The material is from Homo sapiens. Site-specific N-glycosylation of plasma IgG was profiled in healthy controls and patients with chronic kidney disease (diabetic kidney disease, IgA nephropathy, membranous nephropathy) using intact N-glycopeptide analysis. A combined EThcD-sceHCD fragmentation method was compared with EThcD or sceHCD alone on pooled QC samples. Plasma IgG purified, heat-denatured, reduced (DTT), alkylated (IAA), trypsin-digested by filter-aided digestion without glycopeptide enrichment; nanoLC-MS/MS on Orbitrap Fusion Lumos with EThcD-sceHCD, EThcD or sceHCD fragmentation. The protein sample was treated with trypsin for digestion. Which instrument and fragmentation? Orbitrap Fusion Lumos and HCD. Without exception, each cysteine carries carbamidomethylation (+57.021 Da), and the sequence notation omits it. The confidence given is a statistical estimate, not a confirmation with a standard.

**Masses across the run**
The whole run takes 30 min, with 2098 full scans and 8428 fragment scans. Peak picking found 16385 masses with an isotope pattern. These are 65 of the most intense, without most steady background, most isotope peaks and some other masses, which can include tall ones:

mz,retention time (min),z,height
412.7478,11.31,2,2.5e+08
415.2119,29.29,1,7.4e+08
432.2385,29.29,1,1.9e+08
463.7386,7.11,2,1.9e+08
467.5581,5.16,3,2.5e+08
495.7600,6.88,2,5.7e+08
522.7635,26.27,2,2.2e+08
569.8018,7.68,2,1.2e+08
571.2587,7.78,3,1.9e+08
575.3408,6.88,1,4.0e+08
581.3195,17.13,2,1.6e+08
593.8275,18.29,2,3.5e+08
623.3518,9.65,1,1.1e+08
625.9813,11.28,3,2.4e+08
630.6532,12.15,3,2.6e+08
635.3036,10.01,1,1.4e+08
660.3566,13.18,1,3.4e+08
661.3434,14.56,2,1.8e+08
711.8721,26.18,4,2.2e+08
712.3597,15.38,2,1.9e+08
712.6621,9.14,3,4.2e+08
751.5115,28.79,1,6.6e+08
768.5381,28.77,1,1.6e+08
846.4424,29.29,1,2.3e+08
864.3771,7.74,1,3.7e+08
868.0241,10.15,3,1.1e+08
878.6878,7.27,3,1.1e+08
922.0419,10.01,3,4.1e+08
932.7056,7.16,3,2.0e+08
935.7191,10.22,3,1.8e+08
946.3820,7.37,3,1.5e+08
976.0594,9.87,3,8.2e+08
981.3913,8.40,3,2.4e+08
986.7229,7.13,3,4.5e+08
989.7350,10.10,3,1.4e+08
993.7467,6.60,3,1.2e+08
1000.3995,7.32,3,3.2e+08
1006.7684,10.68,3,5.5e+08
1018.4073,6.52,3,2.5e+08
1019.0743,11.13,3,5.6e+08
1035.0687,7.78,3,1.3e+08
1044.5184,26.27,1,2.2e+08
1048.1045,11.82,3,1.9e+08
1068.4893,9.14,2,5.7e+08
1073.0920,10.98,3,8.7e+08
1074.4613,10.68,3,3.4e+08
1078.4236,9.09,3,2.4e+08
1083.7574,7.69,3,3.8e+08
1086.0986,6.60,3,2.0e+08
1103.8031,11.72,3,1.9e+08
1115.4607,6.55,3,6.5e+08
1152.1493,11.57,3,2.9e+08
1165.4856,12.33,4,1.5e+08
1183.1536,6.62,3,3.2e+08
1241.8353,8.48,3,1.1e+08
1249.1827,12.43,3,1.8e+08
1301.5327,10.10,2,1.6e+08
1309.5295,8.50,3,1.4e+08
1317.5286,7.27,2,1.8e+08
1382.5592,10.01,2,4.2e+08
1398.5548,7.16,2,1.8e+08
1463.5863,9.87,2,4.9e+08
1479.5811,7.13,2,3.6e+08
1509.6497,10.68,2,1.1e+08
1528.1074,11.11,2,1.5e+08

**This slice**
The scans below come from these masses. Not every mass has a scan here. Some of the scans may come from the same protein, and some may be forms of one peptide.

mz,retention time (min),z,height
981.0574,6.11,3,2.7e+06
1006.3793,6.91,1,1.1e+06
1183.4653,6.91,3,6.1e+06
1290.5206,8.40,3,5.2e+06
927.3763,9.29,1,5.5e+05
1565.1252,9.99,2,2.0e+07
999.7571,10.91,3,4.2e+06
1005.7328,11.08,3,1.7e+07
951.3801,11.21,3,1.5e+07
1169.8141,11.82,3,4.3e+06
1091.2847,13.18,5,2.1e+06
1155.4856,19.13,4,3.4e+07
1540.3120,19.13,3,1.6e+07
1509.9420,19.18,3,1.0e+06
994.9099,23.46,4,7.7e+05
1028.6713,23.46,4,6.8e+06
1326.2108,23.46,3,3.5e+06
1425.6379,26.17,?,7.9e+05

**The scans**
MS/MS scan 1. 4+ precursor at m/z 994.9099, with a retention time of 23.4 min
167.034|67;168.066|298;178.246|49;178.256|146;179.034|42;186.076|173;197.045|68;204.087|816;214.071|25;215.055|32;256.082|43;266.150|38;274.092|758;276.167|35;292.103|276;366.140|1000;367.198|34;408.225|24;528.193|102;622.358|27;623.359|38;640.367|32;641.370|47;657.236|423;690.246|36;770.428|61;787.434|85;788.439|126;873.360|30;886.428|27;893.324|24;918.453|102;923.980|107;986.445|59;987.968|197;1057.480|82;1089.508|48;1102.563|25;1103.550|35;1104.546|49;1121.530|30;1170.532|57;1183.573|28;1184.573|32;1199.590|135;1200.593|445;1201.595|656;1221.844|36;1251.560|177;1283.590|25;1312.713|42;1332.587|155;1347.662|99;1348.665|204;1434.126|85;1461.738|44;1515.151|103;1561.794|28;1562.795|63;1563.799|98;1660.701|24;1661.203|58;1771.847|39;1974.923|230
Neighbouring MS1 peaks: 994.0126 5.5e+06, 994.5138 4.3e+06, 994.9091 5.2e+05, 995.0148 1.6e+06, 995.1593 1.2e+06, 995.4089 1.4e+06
Ranking:
* VCQDCPLLAPLN(+2204.77)DTR: 0.90
From: Alpha-2-HS-glycoprotein (AHSG, P02765)
Explained peaks: 168.066 is oxonium HexNAc-2H2O | 186.076 is oxonium HexNAc-H2O | 204.087 is oxonium HexNAc | 274.092 is oxonium NeuAc-H2O | 276.167 is y2 | 292.103 is oxonium NeuAc | 366.140 is oxonium HexHexNAc | 528.193 is oxonium Hex2HexNAc | 657.236 is oxonium HexHexNAcNeuAc | 873.360 is b7 | 886.428 is Y0^2 | 986.445 is b8 | 987.968 is Y1^2 | 1057.480 is b9 | 1089.508 is Y2^2 | 1170.532 is Y3^2 | 1251.560 is Y4^2 | 1332.587 is Y5^2 | 1771.847 is Y0 | 1974.923 is Y1

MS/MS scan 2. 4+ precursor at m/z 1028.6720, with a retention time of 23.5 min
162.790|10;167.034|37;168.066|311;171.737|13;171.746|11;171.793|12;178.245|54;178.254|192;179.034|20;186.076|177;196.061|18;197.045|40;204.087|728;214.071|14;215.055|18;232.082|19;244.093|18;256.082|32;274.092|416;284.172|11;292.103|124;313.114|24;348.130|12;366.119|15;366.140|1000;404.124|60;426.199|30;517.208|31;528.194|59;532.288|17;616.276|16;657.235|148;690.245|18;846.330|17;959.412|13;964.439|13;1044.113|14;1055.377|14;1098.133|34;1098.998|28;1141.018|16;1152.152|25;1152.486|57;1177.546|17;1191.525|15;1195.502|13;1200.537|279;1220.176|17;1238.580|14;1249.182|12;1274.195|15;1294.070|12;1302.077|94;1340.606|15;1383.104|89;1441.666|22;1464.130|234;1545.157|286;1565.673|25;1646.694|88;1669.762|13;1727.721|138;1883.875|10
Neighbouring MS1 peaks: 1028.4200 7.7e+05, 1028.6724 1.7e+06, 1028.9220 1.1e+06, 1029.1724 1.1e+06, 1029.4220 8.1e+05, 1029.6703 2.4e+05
Ranking:
* DQCIVDDITYNVN(+1913.68)DTFHK via the M+1 peak: 0.90
From: Fibronectin (FN1, P02751)
Explained peaks: 168.066 is oxonium HexNAc-2H2O | 186.076 is oxonium HexNAc-H2O | 204.087 is oxonium HexNAc | 244.093 is b2 | 274.092 is oxonium NeuAc-H2O | 284.172 is y2 | 292.103 is oxonium NeuAc | 366.140 is oxonium HexHexNAc | 404.124 is b3 | 517.208 is b4 | 528.194 is oxonium Hex2HexNAc | 532.288 is y4 | 616.276 is b5 | 657.235 is oxonium HexHexNAcNeuAc | 846.330 is b7 | 959.412 is b8 | 1098.998 is Y0^2 | 1200.537 is Y1^2 | 1238.580 is y10 | 1302.077 is Y2^2 | 1383.104 is Y3^2 | 1464.130 is Y4^2 | 1545.157 is Y5^2

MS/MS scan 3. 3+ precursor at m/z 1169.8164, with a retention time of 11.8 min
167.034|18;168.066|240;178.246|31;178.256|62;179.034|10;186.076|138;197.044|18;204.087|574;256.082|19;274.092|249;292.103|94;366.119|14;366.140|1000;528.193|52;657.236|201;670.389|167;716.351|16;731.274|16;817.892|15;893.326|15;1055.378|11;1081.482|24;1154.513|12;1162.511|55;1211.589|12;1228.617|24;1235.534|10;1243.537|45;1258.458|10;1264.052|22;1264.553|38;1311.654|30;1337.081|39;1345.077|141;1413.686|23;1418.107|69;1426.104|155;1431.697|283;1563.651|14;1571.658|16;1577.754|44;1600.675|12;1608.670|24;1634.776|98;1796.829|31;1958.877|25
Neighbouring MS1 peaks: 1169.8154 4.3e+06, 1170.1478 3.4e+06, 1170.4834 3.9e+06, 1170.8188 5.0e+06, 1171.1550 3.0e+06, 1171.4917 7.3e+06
Ranking: not identified

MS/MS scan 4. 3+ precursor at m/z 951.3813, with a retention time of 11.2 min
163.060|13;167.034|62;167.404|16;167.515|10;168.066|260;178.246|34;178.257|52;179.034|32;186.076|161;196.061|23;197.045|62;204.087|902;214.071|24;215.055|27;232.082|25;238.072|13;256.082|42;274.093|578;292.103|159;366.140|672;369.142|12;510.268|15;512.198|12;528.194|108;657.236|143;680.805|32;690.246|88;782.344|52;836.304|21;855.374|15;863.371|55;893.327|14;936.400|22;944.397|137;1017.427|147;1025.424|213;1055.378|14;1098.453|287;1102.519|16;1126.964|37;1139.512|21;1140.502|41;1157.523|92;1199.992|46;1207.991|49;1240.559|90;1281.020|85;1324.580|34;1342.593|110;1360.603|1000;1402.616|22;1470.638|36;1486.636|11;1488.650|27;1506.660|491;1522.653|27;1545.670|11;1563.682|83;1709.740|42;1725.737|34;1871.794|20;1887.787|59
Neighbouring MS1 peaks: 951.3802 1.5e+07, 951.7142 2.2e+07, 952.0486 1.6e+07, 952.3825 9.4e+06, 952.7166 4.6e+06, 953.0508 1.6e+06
Ranking: unknown

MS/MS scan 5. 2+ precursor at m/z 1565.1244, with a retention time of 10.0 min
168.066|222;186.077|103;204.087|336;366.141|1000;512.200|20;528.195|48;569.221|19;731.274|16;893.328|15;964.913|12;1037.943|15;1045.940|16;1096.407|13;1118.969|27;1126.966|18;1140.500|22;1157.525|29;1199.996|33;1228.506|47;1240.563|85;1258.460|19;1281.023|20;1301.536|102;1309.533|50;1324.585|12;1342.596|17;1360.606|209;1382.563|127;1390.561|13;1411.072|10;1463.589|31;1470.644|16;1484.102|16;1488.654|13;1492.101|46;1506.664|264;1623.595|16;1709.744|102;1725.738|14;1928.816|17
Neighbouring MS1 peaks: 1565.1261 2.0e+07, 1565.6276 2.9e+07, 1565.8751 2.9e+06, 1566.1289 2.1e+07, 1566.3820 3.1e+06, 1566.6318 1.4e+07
Ranking: none found

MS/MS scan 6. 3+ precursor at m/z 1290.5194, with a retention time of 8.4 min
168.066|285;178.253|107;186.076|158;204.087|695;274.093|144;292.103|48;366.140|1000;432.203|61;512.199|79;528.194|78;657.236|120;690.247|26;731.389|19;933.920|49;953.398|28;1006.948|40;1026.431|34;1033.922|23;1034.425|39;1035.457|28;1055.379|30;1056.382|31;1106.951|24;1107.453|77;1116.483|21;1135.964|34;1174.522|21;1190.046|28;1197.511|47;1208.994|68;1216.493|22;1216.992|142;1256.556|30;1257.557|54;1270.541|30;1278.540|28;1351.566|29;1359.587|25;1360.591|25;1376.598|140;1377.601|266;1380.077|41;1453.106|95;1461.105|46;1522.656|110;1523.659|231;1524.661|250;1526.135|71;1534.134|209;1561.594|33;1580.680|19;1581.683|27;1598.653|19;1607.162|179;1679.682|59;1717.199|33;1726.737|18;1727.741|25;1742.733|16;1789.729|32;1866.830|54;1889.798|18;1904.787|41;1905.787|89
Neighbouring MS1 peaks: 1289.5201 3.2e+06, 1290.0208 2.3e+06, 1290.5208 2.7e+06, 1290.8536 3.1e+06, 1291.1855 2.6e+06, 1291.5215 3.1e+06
Ranking: unknown

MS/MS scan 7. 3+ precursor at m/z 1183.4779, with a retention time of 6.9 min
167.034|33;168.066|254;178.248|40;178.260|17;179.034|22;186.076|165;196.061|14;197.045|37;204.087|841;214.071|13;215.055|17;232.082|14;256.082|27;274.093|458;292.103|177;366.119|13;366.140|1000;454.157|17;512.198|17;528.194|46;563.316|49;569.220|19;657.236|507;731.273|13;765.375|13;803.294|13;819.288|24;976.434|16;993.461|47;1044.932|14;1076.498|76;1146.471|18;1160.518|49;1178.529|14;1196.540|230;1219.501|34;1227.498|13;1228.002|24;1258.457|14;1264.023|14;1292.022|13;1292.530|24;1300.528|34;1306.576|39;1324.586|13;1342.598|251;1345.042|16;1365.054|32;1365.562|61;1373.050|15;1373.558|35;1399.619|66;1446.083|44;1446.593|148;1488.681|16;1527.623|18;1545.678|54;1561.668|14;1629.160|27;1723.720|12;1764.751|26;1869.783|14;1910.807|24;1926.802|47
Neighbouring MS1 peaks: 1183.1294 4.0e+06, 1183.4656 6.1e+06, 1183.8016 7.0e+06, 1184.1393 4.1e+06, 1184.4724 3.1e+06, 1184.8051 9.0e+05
Ranking:
* NNSDISSTR with an N-glycan of about 2555 Da, composition not settled: 0.90
From: Immunoglobulin heavy constant mu (IGHM, P01871)
Explained peaks: 168.066 is oxonium HexNAc-2H2O | 186.076 is oxonium HexNAc-H2O | 204.087 is oxonium HexNAc | 274.093 is oxonium NeuAc-H2O | 292.103 is oxonium NeuAc | 366.140 is oxonium HexHexNAc | 512.198 is oxonium HexHexNAcFuc | 528.194 is oxonium Hex2HexNAc | 563.316 is y5 | 657.236 is oxonium HexHexNAcNeuAc | 765.375 is y7 | 993.461 is Y0 | 1196.540 is Y1 | 1342.598 is Y1+Fuc | 1399.619 is Y2 | 1545.678 is Y2+Fuc | 1561.668 is Y3 | 1723.720 is Y4

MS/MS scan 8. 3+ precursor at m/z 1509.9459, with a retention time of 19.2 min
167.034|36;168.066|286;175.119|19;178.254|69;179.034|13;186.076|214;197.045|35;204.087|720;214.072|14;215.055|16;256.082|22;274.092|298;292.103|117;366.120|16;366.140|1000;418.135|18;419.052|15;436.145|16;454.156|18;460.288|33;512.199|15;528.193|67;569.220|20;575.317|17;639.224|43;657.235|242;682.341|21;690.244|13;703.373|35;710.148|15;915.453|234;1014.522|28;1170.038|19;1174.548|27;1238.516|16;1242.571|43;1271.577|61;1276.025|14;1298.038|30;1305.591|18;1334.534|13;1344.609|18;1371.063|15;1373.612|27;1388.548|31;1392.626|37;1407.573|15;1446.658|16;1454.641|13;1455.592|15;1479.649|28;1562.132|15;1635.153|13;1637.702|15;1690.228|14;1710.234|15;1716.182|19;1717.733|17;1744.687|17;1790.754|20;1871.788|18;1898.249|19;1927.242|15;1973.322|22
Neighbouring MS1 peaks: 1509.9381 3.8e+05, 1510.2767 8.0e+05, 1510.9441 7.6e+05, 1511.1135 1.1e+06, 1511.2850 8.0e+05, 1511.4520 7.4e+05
Ranking:
* GLTFQQN(+2188.78)ASSMCVPDQDTAIR: 0.90
From: Immunoglobulin heavy constant mu (IGHM, P01871) (or a close relative)
Explained peaks: 168.066 is oxonium HexNAc-2H2O | 175.119 is y1 | 186.076 is oxonium HexNAc-H2O | 204.087 is oxonium HexNAc | 274.092 is oxonium NeuAc-H2O | 292.103 is oxonium NeuAc | 366.140 is oxonium HexHexNAc | 460.288 is y4 | 512.199 is oxonium HexHexNAcFuc | 528.193 is oxonium Hex2HexNAc | 575.317 is y5 | 657.235 is oxonium HexHexNAcNeuAc | 703.373 is y6 | 915.453 is y8 | 1014.522 is y9 | 1170.038 is Y0^2 | 1174.548 is y10 | 1271.577 is Y1^2 | 1305.591 is y11 | 1344.609 is Y1+Fuc^2 | 1392.626 is y12 | 1479.649 is y13

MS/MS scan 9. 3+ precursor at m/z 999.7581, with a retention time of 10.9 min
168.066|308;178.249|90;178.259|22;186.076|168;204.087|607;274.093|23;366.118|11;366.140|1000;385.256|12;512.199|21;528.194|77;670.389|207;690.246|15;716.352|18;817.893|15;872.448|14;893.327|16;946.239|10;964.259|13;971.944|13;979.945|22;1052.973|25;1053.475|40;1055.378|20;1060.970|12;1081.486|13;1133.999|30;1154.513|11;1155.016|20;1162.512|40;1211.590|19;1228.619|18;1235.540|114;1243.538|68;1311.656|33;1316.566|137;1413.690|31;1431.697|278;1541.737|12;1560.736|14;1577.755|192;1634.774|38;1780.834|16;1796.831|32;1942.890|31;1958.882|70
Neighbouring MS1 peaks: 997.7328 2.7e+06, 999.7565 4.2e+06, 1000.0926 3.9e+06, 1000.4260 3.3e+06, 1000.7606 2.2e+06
Ranking:
* EN(+1768.64)ISDPTSPLR: 0.90
From: Immunoglobulin J chain (JCHAIN, P01591)
Explained peaks: 168.066 is oxonium HexNAc-2H2O | 186.076 is oxonium HexNAc-H2O | 204.087 is oxonium HexNAc | 366.140 is oxonium HexHexNAc | 385.256 is y3 | 512.199 is oxonium HexHexNAcFuc | 528.194 is oxonium Hex2HexNAc | 670.389 is y6 | 716.352 is Y1^2 | 817.893 is Y2^2 | 872.448 is y8 | 979.945 is Y4^2 | 1060.970 is Y5^2 | 1228.619 is Y0 | 1431.697 is Y1 | 1577.755 is Y1+Fuc | 1634.774 is Y2 | 1780.834 is Y2+Fuc | 1796.831 is Y3 | 1958.882 is Y4

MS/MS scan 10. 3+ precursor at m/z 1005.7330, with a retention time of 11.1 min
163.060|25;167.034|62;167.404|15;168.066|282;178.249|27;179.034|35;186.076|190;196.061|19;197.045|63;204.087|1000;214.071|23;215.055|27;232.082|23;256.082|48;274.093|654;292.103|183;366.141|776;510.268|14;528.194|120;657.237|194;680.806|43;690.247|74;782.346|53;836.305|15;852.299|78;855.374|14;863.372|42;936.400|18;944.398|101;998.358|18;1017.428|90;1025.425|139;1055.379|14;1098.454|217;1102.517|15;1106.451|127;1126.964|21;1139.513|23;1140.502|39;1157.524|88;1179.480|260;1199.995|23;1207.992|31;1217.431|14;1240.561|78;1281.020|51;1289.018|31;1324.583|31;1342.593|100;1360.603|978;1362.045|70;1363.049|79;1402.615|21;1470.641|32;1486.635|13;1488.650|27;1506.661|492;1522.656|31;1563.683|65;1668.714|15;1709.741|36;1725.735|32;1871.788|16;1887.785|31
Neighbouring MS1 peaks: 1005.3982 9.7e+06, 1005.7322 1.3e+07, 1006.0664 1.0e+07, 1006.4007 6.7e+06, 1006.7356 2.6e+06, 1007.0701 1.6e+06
Ranking: unknown

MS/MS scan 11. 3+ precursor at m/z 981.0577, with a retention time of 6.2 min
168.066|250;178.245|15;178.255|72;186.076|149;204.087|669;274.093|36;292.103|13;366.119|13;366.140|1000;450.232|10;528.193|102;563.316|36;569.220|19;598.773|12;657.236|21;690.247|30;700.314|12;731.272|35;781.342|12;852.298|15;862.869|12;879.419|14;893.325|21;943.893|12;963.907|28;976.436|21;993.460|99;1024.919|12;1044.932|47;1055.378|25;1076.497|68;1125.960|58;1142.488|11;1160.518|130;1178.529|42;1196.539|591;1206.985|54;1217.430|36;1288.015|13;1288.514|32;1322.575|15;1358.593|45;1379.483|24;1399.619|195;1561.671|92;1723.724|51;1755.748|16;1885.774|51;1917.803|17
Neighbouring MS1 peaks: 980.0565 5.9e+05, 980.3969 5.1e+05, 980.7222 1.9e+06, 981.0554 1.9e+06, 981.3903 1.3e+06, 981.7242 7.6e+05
Ranking:
* NNSDISSTR plus an N-glycan near 1947 Da; its composition is open, taking the precursor as the M+1 isotope peak: 0.90
From: Immunoglobulin heavy constant mu (IGHM, P01871)
Explained peaks: 168.066 is oxonium HexNAc-2H2O | 186.076 is oxonium HexNAc-H2O | 204.087 is oxonium HexNAc | 366.140 is oxonium HexHexNAc | 450.232 is y4 | 528.193 is oxonium Hex2HexNAc | 563.316 is y5 | 598.773 is Y1^2 | 700.314 is Y2^2 | 781.342 is Y3^2 | 879.419 is y8 | 993.460 is Y0 | 1196.539 is Y1 | 1399.619 is Y2 | 1561.671 is Y3 | 1723.724 is Y4 | 1885.774 is Y5

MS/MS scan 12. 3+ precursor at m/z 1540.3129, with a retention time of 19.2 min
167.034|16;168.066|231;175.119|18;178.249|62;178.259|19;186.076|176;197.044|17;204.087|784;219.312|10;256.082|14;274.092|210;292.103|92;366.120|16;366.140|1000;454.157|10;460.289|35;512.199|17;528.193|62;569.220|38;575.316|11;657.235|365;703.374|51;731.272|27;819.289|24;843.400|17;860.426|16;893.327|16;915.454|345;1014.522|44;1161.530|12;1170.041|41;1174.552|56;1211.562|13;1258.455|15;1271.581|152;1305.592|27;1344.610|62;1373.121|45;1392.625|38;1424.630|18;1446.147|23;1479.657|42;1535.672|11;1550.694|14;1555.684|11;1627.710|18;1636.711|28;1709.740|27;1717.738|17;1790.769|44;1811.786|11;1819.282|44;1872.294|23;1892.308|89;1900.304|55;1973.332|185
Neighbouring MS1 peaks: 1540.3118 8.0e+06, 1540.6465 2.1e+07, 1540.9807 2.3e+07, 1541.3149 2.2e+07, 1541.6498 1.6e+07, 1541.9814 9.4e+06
Ranking:
* GLTFQQNASSMCVPDQDTAIR, glycosylated (about 2280 Da of glycan, composition uncertain): 0.90
From: Immunoglobulin heavy constant mu (IGHM, P01871) (or a close relative)
Explained peaks: 168.066 is oxonium HexNAc-2H2O | 175.119 is y1 | 186.076 is oxonium HexNAc-H2O | 204.087 is oxonium HexNAc | 366.140 is oxonium HexHexNAc | 460.289 is y4 | 512.199 is oxonium HexHexNAcFuc | 528.193 is oxonium Hex2HexNAc | 575.316 is y5 | 703.374 is y6 | 843.400 is b8-NH3 | 860.426 is b8 | 915.454 is y8 | 1014.522 is y9 | 1170.041 is Y0^2 | 1174.552 is y10 | 1271.581 is Y1^2 | 1305.592 is y11 | 1344.610 is Y1+Fuc^2 | 1373.121 is Y2^2 | 1392.625 is y12 | 1424.630 is b13 | 1446.147 is Y2+Fuc^2 | 1479.657 is y13 | 1550.694 is y14 | 1636.711 is b15

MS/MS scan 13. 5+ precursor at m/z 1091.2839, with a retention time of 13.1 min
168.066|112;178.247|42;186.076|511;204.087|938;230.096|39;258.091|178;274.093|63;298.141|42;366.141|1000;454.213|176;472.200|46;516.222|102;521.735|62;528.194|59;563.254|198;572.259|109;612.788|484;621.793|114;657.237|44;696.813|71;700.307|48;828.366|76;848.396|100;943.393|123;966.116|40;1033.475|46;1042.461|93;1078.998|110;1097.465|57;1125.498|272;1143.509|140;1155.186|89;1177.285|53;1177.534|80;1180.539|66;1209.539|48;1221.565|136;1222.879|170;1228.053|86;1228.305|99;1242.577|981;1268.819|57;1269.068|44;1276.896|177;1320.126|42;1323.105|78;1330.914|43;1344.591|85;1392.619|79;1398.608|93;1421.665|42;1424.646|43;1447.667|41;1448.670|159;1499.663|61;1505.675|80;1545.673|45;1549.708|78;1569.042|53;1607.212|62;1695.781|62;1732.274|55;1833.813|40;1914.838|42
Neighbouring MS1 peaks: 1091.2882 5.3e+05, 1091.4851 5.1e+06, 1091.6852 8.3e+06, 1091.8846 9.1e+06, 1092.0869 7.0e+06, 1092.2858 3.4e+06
Ranking: no peptide assigned

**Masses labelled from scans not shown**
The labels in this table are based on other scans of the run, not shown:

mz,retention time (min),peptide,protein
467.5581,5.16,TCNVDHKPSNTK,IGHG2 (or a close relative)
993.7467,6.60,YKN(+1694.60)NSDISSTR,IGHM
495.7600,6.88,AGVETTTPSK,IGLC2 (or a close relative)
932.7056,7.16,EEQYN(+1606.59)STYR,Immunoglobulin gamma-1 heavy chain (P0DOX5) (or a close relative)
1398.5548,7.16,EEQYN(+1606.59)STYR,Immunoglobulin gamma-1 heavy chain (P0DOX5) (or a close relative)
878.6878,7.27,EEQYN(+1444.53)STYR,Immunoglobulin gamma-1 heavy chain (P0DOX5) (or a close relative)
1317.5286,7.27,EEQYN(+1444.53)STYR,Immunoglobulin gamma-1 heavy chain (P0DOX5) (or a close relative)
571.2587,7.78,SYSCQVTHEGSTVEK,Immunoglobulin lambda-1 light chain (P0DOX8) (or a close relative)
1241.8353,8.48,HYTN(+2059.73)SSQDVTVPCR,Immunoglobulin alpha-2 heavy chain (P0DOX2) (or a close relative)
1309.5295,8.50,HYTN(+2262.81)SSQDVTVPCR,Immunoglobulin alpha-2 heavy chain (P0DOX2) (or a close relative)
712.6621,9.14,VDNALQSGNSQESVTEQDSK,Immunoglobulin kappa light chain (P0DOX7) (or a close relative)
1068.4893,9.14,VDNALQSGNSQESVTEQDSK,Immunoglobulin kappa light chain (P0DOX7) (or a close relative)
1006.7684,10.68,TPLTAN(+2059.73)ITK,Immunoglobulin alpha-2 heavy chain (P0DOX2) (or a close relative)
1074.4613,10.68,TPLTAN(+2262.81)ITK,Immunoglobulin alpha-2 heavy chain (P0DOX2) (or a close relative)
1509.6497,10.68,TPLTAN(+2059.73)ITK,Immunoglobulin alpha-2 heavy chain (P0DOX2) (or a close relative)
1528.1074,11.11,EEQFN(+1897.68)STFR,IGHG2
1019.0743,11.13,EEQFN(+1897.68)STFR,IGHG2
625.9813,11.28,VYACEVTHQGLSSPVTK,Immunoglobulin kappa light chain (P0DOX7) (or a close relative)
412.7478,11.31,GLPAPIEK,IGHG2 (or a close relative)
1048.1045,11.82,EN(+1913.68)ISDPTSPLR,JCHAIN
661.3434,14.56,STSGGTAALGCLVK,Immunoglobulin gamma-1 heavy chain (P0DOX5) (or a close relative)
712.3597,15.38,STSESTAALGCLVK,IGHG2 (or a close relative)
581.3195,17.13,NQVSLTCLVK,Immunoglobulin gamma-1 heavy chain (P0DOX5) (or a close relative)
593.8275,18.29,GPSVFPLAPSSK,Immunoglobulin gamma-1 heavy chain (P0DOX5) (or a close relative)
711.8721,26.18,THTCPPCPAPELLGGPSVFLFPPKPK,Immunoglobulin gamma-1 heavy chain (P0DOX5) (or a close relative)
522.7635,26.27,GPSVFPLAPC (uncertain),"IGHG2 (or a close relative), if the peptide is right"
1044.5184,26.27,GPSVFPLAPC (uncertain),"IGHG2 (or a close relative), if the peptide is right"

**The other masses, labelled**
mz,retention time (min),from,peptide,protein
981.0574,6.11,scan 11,"NNSDISSTR plus an N-glycan near 1947 Da; its composition is open, taking the precursor as the M+1 isotope peak",IGHM
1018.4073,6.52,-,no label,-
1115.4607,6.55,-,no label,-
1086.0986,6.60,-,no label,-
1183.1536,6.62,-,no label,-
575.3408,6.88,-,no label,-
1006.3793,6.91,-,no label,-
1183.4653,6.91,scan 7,NNSDISSTR carrying about 2555 Da of N-glycan of unsettled composition,IGHM
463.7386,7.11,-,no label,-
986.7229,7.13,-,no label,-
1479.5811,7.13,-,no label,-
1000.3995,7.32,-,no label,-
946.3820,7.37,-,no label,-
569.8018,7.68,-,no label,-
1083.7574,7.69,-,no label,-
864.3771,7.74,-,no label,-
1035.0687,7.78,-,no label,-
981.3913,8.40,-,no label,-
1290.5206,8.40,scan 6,no label,-
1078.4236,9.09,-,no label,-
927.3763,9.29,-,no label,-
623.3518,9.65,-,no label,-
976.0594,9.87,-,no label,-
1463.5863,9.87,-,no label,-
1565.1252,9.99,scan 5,no label,-
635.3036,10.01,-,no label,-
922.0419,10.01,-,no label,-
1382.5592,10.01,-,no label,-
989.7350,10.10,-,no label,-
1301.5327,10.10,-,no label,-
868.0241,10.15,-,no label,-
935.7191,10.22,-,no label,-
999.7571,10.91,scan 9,EN(+1768.64)ISDPTSPLR,JCHAIN
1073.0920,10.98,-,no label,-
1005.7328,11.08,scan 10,no label,-
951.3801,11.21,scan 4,no label,-
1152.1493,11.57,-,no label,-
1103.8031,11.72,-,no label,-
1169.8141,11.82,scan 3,no label,-
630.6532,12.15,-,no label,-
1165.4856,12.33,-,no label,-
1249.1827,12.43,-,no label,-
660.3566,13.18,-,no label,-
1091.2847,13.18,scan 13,no label,-
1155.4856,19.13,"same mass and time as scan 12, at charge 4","GLTFQQNASSMCVPDQDTAIR with an N-glycan of about 2280 Da, composition not settled",IGHM (or a close relative)
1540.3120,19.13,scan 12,GLTFQQNASSMCVPDQDTAIR carrying about 2280 Da of N-glycan of unsettled composition,IGHM (or a close relative)
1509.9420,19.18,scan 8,GLTFQQN(+2188.78)ASSMCVPDQDTAIR,IGHM (or a close relative)
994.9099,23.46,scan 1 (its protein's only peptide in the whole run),VCQDCPLLAPLN(+2204.77)DTR,AHSG (rests on one peptide)
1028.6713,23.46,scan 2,DQCIVDDITYNVN(+1913.68)DTFHK via the M+1 peak,FN1
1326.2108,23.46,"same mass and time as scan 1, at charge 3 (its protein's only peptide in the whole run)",VCQDCPLLAPLN(+2204.77)DTR,AHSG (rests on one peptide)
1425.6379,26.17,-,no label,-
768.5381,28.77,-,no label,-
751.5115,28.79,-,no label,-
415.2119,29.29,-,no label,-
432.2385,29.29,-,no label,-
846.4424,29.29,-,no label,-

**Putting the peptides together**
- Scans 7, 8, 11 and 12: 2 peptides of Immunoglobulin heavy constant mu (IGHM, P01871). These scans cover residues 46-54 and 203-223 of its 474 residues. 1 of the peptides could also come from a close relative.